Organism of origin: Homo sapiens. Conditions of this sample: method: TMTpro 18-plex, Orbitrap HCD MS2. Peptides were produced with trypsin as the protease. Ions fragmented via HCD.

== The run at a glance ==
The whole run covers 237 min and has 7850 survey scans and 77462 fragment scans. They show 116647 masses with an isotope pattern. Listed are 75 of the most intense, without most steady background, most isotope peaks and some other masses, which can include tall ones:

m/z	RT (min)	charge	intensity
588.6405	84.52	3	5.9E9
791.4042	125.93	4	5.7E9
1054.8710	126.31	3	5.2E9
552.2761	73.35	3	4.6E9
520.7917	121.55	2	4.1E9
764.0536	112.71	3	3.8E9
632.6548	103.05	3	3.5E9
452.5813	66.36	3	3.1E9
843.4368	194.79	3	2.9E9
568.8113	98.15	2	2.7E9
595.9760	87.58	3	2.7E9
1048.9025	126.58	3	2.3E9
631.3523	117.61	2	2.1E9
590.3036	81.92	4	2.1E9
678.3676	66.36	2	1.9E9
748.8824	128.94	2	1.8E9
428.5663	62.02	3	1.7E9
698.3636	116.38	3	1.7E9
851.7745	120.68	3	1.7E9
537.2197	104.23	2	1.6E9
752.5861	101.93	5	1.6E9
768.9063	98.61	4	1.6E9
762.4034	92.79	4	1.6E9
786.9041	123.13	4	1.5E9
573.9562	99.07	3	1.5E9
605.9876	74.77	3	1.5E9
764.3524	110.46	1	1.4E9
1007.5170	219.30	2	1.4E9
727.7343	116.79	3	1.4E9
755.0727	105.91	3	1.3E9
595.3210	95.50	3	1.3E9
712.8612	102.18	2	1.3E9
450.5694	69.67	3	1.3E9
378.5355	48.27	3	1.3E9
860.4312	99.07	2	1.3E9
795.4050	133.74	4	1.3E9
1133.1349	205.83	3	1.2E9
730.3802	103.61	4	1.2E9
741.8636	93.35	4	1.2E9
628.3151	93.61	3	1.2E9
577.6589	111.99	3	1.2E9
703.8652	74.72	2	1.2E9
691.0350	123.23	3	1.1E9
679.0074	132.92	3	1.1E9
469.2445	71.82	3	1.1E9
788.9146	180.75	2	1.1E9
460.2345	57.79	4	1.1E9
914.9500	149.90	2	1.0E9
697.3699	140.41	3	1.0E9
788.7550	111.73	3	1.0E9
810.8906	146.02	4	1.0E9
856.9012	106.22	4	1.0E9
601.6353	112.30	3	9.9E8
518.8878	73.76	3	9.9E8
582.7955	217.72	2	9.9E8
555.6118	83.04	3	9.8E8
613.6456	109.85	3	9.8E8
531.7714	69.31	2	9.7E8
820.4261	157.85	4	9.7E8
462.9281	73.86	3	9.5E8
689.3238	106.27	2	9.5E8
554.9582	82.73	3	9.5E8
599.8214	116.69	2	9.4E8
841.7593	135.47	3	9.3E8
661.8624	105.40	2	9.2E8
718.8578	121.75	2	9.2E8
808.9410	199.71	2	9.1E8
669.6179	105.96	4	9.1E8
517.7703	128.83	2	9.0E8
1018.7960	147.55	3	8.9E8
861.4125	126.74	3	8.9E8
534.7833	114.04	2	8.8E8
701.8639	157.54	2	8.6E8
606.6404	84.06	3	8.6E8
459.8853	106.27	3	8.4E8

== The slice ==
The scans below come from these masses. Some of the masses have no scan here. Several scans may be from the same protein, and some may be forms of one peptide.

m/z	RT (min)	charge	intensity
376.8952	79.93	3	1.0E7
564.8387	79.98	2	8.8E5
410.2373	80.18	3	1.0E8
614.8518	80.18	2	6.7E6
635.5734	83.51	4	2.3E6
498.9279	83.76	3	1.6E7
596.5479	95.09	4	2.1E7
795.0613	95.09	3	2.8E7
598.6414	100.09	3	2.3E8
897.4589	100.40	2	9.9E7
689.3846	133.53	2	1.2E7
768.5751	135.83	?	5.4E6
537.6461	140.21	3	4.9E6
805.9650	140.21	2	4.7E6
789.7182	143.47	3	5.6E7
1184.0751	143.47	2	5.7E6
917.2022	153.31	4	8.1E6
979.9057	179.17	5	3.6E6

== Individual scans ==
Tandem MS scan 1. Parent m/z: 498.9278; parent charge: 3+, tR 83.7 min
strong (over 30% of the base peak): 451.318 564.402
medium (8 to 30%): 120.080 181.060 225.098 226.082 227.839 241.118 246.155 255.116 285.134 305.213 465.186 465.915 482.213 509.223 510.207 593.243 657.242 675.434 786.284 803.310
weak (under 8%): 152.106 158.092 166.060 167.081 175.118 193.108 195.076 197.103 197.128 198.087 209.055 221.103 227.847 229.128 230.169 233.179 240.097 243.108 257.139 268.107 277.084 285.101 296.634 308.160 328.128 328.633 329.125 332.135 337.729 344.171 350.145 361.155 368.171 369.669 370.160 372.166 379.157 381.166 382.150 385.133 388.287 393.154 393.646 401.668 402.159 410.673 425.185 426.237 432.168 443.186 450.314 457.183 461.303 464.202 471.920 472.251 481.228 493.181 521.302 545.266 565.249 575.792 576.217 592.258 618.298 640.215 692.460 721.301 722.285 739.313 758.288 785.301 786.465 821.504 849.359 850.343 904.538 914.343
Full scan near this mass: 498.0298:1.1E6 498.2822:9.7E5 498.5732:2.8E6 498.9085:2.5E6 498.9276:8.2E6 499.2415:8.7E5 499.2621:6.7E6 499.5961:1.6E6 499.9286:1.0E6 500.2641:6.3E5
Candidate: QNFHM(ox)EQLK(tmtpro) (confident)
Explained peaks:
451.318	y1
564.402	y2
692.460	y3
821.504	y4
243.108	b2
803.310	b6
402.159	b6++
675.434	y3-NH3
904.538	y5-CH4SO
225.098	b2-H2O
226.082	b2-NH3
372.166	b3-H2O
509.223	b4-H2O
510.207	b4-NH3
255.116	b4-H2O++
657.242	b5-NH3
328.633	b5-H2O++
329.125	b5-NH3++
739.313	b6-CH4SO
785.301	b6-H2O
786.284	b6-NH3
393.154	b6-H2O++
393.646	b6-NH3++
914.343	b7-NH3
457.183	b7-H2O++
257.139	int(FH-CO)
277.084	int(M(ox)E)
285.101	int(HM(ox))
285.134	int(FH)
432.168	int(FHM(ox))
120.080	immonium F
305.213	tag ion

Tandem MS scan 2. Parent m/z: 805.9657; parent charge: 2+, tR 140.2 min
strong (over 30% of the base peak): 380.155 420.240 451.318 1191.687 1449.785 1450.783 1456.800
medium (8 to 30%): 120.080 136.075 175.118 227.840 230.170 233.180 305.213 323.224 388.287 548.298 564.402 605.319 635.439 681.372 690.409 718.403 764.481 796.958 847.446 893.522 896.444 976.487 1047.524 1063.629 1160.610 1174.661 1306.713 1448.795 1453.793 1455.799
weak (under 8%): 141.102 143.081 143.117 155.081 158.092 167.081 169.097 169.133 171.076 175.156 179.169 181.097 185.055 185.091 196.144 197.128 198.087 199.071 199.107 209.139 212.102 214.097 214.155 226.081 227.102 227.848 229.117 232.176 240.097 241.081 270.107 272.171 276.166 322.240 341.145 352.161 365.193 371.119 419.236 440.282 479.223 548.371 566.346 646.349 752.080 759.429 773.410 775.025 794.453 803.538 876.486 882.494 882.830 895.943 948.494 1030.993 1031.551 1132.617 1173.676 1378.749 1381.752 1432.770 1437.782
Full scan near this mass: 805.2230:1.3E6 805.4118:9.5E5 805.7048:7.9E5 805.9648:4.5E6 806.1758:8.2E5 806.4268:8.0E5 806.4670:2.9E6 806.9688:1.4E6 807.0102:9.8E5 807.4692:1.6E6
Candidate: (tmtpro)-N(deam)QGIEEALK(tmtpro) (confident)
Explained peaks:
451.318	y1
564.402	y2
635.439	y3
764.481	y4
893.522	y5
1063.629	y7
1191.687	y8
420.240	b1
548.298	b2
605.319	b3
718.403	b4
847.446	b5
976.487	b6
1047.524	b7
1160.610	b8
1173.676	y8-H2O
1174.661	y8-NH3
690.409	a4
948.494	a6
1132.617	a8
796.958	parent-H2O++
305.213	tag ion

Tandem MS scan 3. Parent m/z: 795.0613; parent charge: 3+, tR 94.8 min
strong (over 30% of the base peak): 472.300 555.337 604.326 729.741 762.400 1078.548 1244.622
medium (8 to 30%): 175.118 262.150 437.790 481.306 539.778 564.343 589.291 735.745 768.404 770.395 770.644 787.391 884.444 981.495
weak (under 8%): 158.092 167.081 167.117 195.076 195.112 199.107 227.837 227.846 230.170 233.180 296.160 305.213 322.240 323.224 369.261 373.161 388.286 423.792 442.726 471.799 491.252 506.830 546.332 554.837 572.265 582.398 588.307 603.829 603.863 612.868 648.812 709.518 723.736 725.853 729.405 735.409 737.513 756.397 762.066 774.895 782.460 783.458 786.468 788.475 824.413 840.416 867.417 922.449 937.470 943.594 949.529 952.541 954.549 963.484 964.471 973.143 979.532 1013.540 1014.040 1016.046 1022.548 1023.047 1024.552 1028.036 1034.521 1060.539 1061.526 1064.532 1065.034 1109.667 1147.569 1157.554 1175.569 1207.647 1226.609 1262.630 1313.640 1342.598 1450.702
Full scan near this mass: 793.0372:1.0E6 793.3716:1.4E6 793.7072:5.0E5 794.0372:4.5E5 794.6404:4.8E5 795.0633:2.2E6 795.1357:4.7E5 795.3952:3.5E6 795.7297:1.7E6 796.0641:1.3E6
Candidate: (tmtpro)-K(tmtpro)HS(ph)PS(ph)PPPPTPTESR (confident)
Explained peaks:
175.118	y1
262.150	y2
589.291	y5
787.391	y7
884.444	y8
442.726	y8++
981.495	y9
491.252	y9++
1078.548	y10
539.778	y10++
1342.598	y12
737.513	b1
369.261	b1++
437.790	b2++
158.092	y1-NH3
572.265	y5-NH3
867.417	y8-NH3
963.484	y9-H2O
964.471	y9-NH3
1060.539	y10-H2O
1147.569	y11-H3PO4
1244.622	y12-H3PO4
943.594	b3-H3PO4
1024.552	b3-NH3
472.300	b3-H3PO4++
1207.647	b5-H3PO4
604.326	b5-H3PO4++
937.470	b11-H2O++
709.518	a1
762.400	parent-H3PO4+++
167.117	int(PP-CO)
195.112	int(PP)
199.107	int(PT)
296.160	int(PPT)
305.213	tag ion

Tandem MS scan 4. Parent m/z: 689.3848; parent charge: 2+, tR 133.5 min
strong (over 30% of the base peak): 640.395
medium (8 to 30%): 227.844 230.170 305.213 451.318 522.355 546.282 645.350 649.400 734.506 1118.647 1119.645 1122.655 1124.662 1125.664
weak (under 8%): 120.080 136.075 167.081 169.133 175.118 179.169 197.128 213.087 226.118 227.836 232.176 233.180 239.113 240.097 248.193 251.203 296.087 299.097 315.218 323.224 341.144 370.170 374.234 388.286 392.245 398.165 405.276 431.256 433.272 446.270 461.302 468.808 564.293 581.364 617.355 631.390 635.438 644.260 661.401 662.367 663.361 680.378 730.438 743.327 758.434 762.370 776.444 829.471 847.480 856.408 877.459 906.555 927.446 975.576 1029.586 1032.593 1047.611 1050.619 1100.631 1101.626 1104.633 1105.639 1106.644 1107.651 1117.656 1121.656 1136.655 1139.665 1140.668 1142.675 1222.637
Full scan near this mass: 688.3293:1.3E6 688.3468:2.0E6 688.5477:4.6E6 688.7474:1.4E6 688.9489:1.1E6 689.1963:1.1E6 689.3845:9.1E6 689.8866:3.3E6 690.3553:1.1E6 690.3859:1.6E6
Candidate: (tmtpro)-S(ph)GDVLAK(tmtpro) (confident)
Explained peaks:
451.318	y1
522.355	y2
635.438	y3
734.506	y4
906.555	y6
644.260	b3
743.327	b4
856.408	b5
927.446	b6
431.256	b2-H3PO4
546.282	b3-H3PO4
645.350	b4-H3PO4
758.434	b5-H3PO4
829.471	b6-H3PO4
640.395	parent-H3PO4++
680.378	parent-H2O++
305.213	tag ion

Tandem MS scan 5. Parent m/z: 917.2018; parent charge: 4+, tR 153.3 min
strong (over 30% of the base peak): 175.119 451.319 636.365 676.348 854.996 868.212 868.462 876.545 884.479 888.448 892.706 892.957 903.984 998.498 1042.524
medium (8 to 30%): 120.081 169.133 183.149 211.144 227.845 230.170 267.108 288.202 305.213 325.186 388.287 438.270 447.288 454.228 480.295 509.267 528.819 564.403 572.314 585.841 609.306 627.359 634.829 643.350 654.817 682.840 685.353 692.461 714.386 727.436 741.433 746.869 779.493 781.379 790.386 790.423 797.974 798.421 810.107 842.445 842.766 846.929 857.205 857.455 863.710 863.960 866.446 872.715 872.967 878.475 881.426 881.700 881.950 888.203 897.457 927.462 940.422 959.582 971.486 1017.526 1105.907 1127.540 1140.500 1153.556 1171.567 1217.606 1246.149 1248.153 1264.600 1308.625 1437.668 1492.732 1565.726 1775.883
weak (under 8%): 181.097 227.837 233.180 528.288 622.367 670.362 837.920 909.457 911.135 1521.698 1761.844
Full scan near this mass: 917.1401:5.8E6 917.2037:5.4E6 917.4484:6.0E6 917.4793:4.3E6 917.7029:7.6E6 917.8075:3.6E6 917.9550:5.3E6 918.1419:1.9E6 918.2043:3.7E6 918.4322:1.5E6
Candidate: (tmtpro)-S(ph)K(tmtpro)SYNTPLLNPVQEHEAEGAAAGGTS(ph)IR (possible) / (tmtpro)-SK(tmtpro)S(ph)YNTPLLNPVQEHEAEGAAAGGTS(ph)IR (unlikely) / (tmtpro)-S(ph)K(tmtpro)SYNTPLLNPVQEHEAEGAAAGGT(ph)SIR (unlikely) / (tmtpro)-SK(tmtpro)S(ph)YNTPLLNPVQEHEAEGAAAGGT(ph)SIR (unlikely)
Localization is not certain.
Explained peaks, taking the likeliest candidate:
175.119	y1
288.202	y2
940.422	y10
1140.500	y12
634.829	b5++
685.353	b6++
790.423	b8++
903.984	b10++
842.766	b16+++
866.446	b17+++
909.457	b18+++
572.314	y6-H3PO4
643.350	y7-H3PO4
714.386	y8-H3PO4
842.445	y10-H3PO4
971.486	y11-H3PO4
1042.524	y12-H3PO4
1171.567	y13-H3PO4
1308.625	y14-H3PO4
654.817	y14-H3PO4++
1437.668	y15-H3PO4
1565.726	y16-H3PO4
1761.844	y18-H3PO4
881.426	y18-H3PO4++
447.288	b3-H3PO4++
528.819	b4-H3PO4++
585.841	b5-H3PO4++
636.365	b6-H3PO4++
676.348	b6-H2O++
741.433	b8-H3PO4++
797.974	b9-H3PO4++
854.996	b10-H3PO4++
892.706	parent-H3PO4++++
325.186	int(LNP)
438.270	int(PLLN)
454.228	int(PVQE)
305.213	tag ion
892.957	parent-H3PO4++++ isotope

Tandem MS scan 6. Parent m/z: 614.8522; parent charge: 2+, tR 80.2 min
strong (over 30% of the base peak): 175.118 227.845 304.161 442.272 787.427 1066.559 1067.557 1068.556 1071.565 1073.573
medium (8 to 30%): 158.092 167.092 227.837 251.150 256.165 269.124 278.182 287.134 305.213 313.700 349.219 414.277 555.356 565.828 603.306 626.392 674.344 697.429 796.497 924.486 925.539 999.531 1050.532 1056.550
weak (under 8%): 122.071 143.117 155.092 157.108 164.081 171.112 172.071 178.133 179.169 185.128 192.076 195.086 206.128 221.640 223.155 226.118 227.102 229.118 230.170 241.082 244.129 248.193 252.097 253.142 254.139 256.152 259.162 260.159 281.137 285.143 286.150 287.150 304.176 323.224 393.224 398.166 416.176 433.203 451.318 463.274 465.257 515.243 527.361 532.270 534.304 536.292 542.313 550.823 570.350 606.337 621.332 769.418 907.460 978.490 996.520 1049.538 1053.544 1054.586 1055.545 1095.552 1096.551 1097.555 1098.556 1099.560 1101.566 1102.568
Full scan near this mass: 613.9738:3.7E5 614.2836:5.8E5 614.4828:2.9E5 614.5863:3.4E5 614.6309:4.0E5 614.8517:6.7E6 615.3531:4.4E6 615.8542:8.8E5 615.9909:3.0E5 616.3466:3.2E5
Candidate: (tmtpro)-HLAAVEER (confident)
Explained peaks:
175.118	y1
304.161	y2
433.203	y3
532.270	y4
603.306	y5
674.344	y6
787.427	y7
442.272	b1
555.356	b2
626.392	b3
697.429	b4
349.219	b4++
796.497	b5
925.539	b6
463.274	b6++
1054.586	b7
157.108	y1-H2O
158.092	y1-NH3
286.150	y2-H2O
287.134	y2-NH3
416.176	y3-NH3
515.243	y4-NH3
769.418	y7-H2O
414.277	a1
527.361	a2
606.337	parent-NH3++
256.165	int(LAA)
305.213	tag ion

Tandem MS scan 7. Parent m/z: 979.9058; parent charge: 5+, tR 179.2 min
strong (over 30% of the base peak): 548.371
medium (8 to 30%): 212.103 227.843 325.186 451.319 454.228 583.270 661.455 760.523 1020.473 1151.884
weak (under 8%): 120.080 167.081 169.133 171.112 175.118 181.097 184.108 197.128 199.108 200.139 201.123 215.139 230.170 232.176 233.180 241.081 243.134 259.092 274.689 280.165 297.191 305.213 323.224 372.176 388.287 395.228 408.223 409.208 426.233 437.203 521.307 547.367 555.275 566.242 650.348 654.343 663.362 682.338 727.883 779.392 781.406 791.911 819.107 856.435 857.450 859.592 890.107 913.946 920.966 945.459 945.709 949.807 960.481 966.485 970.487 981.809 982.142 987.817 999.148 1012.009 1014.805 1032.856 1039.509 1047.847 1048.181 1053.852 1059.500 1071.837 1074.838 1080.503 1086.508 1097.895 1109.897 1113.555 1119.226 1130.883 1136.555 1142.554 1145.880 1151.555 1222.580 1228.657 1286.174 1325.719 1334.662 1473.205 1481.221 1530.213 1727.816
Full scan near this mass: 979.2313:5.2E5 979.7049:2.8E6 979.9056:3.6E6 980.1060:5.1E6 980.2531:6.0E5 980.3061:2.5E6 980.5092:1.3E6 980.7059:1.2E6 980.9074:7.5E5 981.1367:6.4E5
Candidate: (tmtpro)-SQK(tmtpro)EEDEQEDLT(ph)K(tmtpro)DM(ox)EDPTPVPNIEEVVLPK(tmtpro) via the M+1 peak (probable)
Explained peaks:
451.319	y1
548.371	y2
274.689	y2++
661.455	y3
760.523	y4
859.592	y5
1325.719	b6
663.362	b6++
727.883	b7++
791.911	b8++
856.435	b9++
913.946	b10++
970.487	b11++
1334.662	b14++
890.107	b14+++
982.142	b16+++
1530.213	b17++
1020.473	b17+++
1086.508	b19+++
1151.884	b21+++
1012.009	b12-H3PO4++
1481.221	b17-H3PO4++
169.133	int(PV-CO)
171.112	int(PT-CO)
181.097	int(PT-H2O)
184.108	int(PN-CO)
197.128	int(PV)
199.108	int(PT)
212.103	int(PN)
215.139	int(IE-CO)
241.081	int(EE-H2O)
243.134	int(IE)
259.092	int(EE)
325.186	int(PNI)
372.176	int(IEE)
395.228	int(PTPV)
408.223	int(PVPN)
454.228	int(PNIE)
521.307	int(PVPNI)
583.270	int(PNIEE)
650.348	int(PVPNIE)
682.338	int(PNIEEV)
305.213	tag ion

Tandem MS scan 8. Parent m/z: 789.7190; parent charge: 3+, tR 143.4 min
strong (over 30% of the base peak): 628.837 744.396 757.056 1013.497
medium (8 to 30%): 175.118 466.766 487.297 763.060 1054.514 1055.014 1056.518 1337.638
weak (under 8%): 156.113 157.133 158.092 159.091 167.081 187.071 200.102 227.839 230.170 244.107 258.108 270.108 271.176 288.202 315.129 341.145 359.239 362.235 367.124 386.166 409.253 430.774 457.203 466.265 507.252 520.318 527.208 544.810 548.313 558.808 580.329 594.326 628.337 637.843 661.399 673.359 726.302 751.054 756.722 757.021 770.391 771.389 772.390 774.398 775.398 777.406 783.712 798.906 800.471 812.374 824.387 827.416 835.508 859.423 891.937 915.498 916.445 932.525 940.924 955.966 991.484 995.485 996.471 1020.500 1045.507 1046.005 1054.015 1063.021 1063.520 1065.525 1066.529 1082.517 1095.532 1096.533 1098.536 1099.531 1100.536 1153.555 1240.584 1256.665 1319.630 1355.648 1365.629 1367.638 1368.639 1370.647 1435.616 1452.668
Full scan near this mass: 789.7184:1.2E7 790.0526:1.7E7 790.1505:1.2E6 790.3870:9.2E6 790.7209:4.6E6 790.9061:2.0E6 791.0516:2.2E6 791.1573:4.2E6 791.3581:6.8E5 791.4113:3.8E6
Candidate: (tmtpro)-GWLRDPSAS(ph)PGDAGEQAIR (confident)
Explained peaks:
175.118	y1
288.202	y2
359.239	y3
487.297	y4
673.359	y6
744.396	y7
859.423	y8
916.445	y9
1013.497	y10
507.252	y10++
1435.616	y14
362.235	b1
548.313	b2
661.399	b3
409.253	b4++
932.525	b5
466.766	b5++
558.808	b7++
594.326	b8++
812.374	b12++
940.924	b15++
158.092	y1-NH3
271.176	y2-NH3
995.485	y10-H2O
996.471	y10-NH3
1082.517	y11-H3PO4
1153.555	y12-H3PO4
1240.584	y13-H3PO4
1452.668	y15-H3PO4
800.471	b4-NH3
915.498	b5-NH3
1256.665	b9-H3PO4
628.837	b9-H3PO4++
798.906	b13-H3PO4++
827.416	b14-H3PO4++
891.937	b15-H3PO4++
955.966	b16-H3PO4++
991.484	b17-H3PO4++
520.318	a2
757.056	parent-H3PO4+++
783.712	parent-H2O+++
187.071	int(DA)
200.102	int(QA)
258.108	int(EQ)
270.108	int(PGD)
315.129	int(GEQ)
341.145	int(PGDA)
386.166	int(AGEQ)
527.208	int(PGDAGE)
159.091	immonium W

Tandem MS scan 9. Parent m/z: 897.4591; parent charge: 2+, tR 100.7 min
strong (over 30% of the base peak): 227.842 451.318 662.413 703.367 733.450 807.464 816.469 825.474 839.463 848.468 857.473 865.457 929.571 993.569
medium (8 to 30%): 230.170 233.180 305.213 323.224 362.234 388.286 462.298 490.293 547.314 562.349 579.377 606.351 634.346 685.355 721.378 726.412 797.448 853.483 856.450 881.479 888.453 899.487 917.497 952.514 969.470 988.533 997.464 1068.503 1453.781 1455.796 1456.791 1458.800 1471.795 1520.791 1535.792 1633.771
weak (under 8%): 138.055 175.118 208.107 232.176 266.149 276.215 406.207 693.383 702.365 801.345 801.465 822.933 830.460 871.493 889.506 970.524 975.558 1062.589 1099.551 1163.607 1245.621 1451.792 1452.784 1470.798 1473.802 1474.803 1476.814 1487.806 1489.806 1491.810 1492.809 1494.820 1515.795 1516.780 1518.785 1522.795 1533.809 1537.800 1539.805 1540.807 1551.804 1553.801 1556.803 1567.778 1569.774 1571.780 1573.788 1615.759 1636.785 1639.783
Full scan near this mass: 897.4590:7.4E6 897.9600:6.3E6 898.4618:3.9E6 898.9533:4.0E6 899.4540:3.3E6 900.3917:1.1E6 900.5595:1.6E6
Candidate: (tmtpro)-GQGSS(ph)PVAM(ox)QK(tmtpro) (confident)
Explained peaks:
451.318	y1
579.377	y2
726.412	y3
797.448	y4
993.569	y6
362.234	b1
490.293	b2
547.314	b3
634.346	b4
801.345	b5
997.464	b7
1068.503	b8
562.349	y2-NH3
662.413	y3-CH4SO
733.450	y4-CH4SO
929.571	y6-CH4SO
1062.589	y7-H3PO4
703.367	b5-H3PO4
899.487	b7-H3PO4
970.524	b8-H3PO4
1245.621	b10-H3PO4
462.298	a2
606.351	a4
969.470	a7
848.468	parent-H3PO4++
865.457	parent-CH4SO++
888.453	parent-H2O++
305.213	tag ion

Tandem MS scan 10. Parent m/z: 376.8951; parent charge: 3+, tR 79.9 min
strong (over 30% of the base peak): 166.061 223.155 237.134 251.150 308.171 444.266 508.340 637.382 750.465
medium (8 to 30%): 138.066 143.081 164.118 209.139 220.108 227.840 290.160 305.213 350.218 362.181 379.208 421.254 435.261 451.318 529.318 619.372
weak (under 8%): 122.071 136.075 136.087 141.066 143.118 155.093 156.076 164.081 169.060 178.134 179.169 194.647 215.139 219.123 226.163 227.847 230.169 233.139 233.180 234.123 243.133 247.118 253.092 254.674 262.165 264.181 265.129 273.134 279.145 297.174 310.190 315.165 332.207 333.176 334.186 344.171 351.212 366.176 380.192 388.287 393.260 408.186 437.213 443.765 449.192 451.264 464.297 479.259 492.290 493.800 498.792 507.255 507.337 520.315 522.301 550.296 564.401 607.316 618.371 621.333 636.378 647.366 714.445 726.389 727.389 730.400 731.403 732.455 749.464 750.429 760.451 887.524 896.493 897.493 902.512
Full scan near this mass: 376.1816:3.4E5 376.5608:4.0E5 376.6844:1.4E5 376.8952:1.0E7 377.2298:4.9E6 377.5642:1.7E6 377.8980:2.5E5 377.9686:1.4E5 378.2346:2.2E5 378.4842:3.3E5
Candidate: AAVHLEGK(tmtpro) (confident)
Explained peaks:
451.318	y1
226.163	y1++
508.340	y2
254.674	y2++
637.382	y3
750.465	y4
887.524	y5
444.266	y5++
493.800	y6++
529.318	y7++
143.081	b2
379.208	b4
492.290	b5
621.333	b6
619.372	y3-H2O
310.190	y3-H2O++
732.455	y4-H2O
435.261	y5-H2O++
520.315	y7-H2O++
351.212	a4
464.297	a5
209.139	int(VH-CO)
215.139	int(LE-CO)
223.155	int(HL-CO)
237.134	int(VH)
243.133	int(LE)
251.150	int(HL)
308.171	int(AVH)
350.218	int(VHL)
362.181	int(HLE-H2O)
380.192	int(HLE)
421.254	int(AVHL)
437.213	int(HLEG)
479.259	int(VHLE)
305.213	tag ion

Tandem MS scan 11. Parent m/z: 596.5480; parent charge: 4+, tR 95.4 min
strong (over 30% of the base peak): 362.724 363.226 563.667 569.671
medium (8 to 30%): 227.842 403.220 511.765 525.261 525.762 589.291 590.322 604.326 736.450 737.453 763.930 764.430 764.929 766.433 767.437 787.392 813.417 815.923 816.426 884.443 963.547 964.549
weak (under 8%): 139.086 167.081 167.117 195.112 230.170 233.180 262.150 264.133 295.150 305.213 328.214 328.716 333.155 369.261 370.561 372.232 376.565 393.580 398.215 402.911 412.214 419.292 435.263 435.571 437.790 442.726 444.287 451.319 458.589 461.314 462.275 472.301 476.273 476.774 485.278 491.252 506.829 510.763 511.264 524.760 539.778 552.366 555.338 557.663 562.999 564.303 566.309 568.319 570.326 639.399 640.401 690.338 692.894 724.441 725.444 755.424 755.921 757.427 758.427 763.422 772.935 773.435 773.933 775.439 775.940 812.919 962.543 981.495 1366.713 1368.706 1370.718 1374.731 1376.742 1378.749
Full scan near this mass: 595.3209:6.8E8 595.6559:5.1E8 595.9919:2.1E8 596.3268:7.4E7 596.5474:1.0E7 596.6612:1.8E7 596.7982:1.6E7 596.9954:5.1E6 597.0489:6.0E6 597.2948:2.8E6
The same neutral mass as scan 3, at another charge. The peaks in common include scan 3's y2, y5, y7, y8, y8++, y9, y9++ and y10++.
Candidate: (tmtpro)-K(tmtpro)HS(ph)PS(ph)PPPPTPTESR (probable)
Explained peaks:
262.150	y2
589.291	y5
295.150	y5++
690.338	y6
787.392	y7
884.443	y8
442.726	y8++
981.495	y9
491.252	y9++
539.778	y10++
369.261	b1++
437.790	b2++
472.301	b3-H3PO4++
604.326	b5-H3PO4++
305.213	tag ion

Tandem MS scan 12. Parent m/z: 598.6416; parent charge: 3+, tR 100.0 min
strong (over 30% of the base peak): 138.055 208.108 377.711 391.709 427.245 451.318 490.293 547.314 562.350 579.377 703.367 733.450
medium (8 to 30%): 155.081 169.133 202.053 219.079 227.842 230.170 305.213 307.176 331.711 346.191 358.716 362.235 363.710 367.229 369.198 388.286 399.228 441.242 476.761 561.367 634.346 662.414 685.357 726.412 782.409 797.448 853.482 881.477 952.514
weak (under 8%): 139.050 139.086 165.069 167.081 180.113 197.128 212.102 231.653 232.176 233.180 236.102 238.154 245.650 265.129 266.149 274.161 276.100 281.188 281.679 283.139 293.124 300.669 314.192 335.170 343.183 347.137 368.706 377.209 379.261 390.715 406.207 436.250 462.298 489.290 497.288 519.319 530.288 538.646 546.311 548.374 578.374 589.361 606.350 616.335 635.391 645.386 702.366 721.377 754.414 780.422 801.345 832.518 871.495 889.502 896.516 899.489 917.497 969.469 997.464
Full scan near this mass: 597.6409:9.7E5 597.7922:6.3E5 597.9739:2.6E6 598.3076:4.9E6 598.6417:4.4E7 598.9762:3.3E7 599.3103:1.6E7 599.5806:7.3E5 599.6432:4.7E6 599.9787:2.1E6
The same neutral mass as scan 9, in a different charge state. Recurring here: that scan's b3, b4, b5, b7, y1, y2, y3 and y4.
Candidate: (tmtpro)-GQGSS(ph)PVAM(ox)QK(tmtpro) (confident)
Explained peaks:
451.318	y1
579.377	y2
726.412	y3
363.710	y3++
797.448	y4
399.228	y4++
896.516	y5
497.288	y6++
362.235	b1
490.293	b2
547.314	b3
634.346	b4
801.345	b5
997.464	b7
561.367	y2-H2O
562.350	y2-NH3
281.679	y2-NH3++
662.414	y3-CH4SO
331.711	y3-CH4SO++
733.450	y4-CH4SO
780.422	y4-NH3
367.229	y4-CH4SO++
390.715	y4-NH3++
832.518	y5-CH4SO
530.288	b3-NH3
616.335	b4-H2O
703.367	b5-H3PO4
899.489	b7-H3PO4
462.298	a2
519.319	a3
606.350	a4
969.469	a7
347.137	int(AM(ox)Q)
305.213	tag ion

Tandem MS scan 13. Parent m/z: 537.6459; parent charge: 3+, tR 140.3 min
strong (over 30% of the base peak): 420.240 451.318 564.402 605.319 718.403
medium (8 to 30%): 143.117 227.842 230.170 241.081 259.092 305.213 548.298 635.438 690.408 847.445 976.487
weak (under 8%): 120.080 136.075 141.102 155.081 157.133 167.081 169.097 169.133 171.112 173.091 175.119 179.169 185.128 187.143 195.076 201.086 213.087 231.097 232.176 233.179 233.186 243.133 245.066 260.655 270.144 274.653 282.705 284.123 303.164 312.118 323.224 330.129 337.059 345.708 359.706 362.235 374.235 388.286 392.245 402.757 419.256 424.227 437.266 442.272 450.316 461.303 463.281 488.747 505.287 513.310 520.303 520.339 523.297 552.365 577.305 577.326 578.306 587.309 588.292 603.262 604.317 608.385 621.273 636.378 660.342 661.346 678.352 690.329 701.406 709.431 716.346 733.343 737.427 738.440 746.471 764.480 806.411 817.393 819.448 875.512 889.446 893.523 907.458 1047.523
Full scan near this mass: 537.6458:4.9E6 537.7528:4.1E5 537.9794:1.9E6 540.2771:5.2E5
The same neutral mass as scan 2, at another charge and at about the same time. The peaks in common include that scan's b5, b6, b7, y1, y2, y3, y4 and y5.
Candidate: (tmtpro)-N(deam)QGIEEALK(tmtpro) (probable)
Explained peaks:
451.318	y1
564.402	y2
282.705	y2++
635.438	y3
764.480	y4
893.523	y5
420.240	b1
548.298	b2
605.319	b3
718.403	b4
847.445	b5
976.487	b6
1047.523	b7
746.471	y4-H2O
374.235	y4-NH3++
875.512	y5-H2O
587.309	b3-H2O
588.292	b3-NH3
392.245	a1
520.303	a2
577.326	a3
690.408	a4
819.448	a5
143.117	int(GI-CO)
157.133	int(AL-CO)
171.112	int(GI)
173.091	int(EA-CO)
185.128	int(AL)
201.086	int(EA)
231.097	int(EE-CO)
241.081	int(EE-H2O)
243.133	int(IE)
259.092	int(EE)
312.118	int(EEA-H2O)
330.129	int(EEA)
305.213	tag ion

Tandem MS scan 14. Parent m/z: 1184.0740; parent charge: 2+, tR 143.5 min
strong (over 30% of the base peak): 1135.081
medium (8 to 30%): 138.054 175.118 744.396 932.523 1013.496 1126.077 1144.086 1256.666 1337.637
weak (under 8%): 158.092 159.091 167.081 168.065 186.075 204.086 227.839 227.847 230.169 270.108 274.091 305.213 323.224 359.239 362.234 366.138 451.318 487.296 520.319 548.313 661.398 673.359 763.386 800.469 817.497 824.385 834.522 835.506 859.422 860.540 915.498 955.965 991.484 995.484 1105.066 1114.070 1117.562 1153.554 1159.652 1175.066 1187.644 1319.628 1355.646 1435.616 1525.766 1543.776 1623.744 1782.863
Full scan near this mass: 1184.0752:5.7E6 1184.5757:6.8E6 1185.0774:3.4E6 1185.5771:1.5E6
Same neutral mass as scan 8, at another charge and at about the same time. Shared peaks include scan 8's y1, y3, y4, y6, y7, y8, y10 and y14.
Candidate: (tmtpro)-GWLRDPSAS(ph)PGDAGEQAIR (confident)
Explained peaks:
175.118	y1
359.239	y3
487.296	y4
673.359	y6
744.396	y7
859.422	y8
1013.496	y10
1435.616	y14
362.234	b1
548.313	b2
661.398	b3
817.497	b4
932.523	b5
1187.644	b8
1623.744	b12
158.092	y1-NH3
995.484	y10-H2O
1153.554	y12-H3PO4
800.469	b4-NH3
915.498	b5-NH3
1256.666	b9-H3PO4
1525.766	b12-H3PO4
763.386	b12-H3PO4++
1782.863	b15-H3PO4
955.965	b16-H3PO4++
991.484	b17-H3PO4++
520.319	a2
1159.652	a8
1135.081	parent-H3PO4++
1175.066	parent-H2O++
270.108	int(PGD)
159.091	immonium W
305.213	tag ion

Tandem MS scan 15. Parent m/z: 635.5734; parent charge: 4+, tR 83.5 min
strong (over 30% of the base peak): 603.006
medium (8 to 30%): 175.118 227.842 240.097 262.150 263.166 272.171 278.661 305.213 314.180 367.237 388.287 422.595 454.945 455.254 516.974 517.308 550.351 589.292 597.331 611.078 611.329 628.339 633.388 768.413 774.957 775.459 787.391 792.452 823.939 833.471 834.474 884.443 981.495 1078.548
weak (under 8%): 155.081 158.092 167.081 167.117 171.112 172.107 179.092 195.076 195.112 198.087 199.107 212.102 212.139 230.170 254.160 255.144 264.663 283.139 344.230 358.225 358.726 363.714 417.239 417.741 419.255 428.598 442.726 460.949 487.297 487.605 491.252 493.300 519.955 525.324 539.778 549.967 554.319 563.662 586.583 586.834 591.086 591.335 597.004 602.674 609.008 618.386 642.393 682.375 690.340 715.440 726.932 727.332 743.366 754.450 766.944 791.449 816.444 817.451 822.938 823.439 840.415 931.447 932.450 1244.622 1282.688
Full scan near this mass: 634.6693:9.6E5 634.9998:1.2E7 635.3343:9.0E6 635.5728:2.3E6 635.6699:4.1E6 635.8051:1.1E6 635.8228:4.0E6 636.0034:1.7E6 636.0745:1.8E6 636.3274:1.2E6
Against scan 11, this peptide measures about 156.10 Da heavier. Recurring here: that scan's y5, y6, y7, y8, y8++, y9, y9++ and y10++.
Candidate: (tmtpro)-RK(tmtpro)HS(ph)PS(ph)PPPPTPTESR (confident)
Explained peaks:
175.118	y1
262.150	y2
589.292	y5
690.340	y6
787.391	y7
884.443	y8
442.726	y8++
981.495	y9
491.252	y9++
1078.548	y10
539.778	y10++
344.230	b3+++
158.092	y1-NH3
1244.622	y12-H3PO4
550.351	b4-H3PO4++
682.375	b6-H3PO4++
611.078	parent-H3PO4++++
305.213	tag ion
611.329	parent-H3PO4++++ isotope

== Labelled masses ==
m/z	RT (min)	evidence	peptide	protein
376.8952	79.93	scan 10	AAVHLEGK(tmtpro)	VCL
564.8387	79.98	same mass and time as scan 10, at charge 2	AAVHLEGK(tmtpro)	VCL
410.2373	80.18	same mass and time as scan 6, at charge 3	(tmtpro)-HLAAVEER	SMARCC1 (or a close relative)
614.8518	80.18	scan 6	(tmtpro)-HLAAVEER	SMARCC1 (or a close relative)
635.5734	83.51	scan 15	(tmtpro)-RK(tmtpro)HS(ph)PS(ph)PPPPTPTESR	SMARCC1
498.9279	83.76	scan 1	QNFHM(ox)EQLK(tmtpro)	SMARCC1
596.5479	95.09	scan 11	(tmtpro)-K(tmtpro)HS(ph)PS(ph)PPPPTPTESR	SMARCC1
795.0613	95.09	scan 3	(tmtpro)-K(tmtpro)HS(ph)PS(ph)PPPPTPTESR	SMARCC1
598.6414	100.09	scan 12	(tmtpro)-GQGSS(ph)PVAM(ox)QK(tmtpro)	VCL
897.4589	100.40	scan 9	(tmtpro)-GQGSS(ph)PVAM(ox)QK(tmtpro)	VCL
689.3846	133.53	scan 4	(tmtpro)-S(ph)GDVLAK(tmtpro)	PRR5 (or a close relative)
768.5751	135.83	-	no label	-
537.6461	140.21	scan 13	(tmtpro)-N(deam)QGIEEALK(tmtpro)	VCL
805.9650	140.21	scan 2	(tmtpro)-N(deam)QGIEEALK(tmtpro)	VCL
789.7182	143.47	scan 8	(tmtpro)-GWLRDPSAS(ph)PGDAGEQAIR	VCL
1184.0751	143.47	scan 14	(tmtpro)-GWLRDPSAS(ph)PGDAGEQAIR	VCL
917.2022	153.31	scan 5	(tmtpro)-S(ph)K(tmtpro)SYNTPLLNPVQEHEAEGAAAGGTS(ph)IR (site uncertain)	PRR5
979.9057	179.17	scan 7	(tmtpro)-SQK(tmtpro)EEDEQEDLT(ph)K(tmtpro)DM(ox)EDPTPVPNIEEVVLPK(tmtpro) via the M+1 peak	SMARCC1

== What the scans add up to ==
- Scans 1, 3, 6, 7, 11 and 15: 5 peptides of SWI/SNF complex subunit SMARCC1 (SMARCC1, Q92922). These scans cover residues 325-340, 357-387, 883-890 and 940-948 of its 1105 residues. 1 of the peptides could also come from a close relative.
- Scans 2, 8, 9, 10, 12, 13 and 14: 4 peptides of Vinculin (VCL, P18206). These scans cover residues 220-228, 282-300, 342-352 and 489-496 of its 1134 residues.
- Scans 4 and 5: 2 peptides of Proline-rich protein 5 (PRR5, P85299). These scans cover residues 240-246 and 252-279 of its 388 residues. 1 of the peptides could also come from a close relative.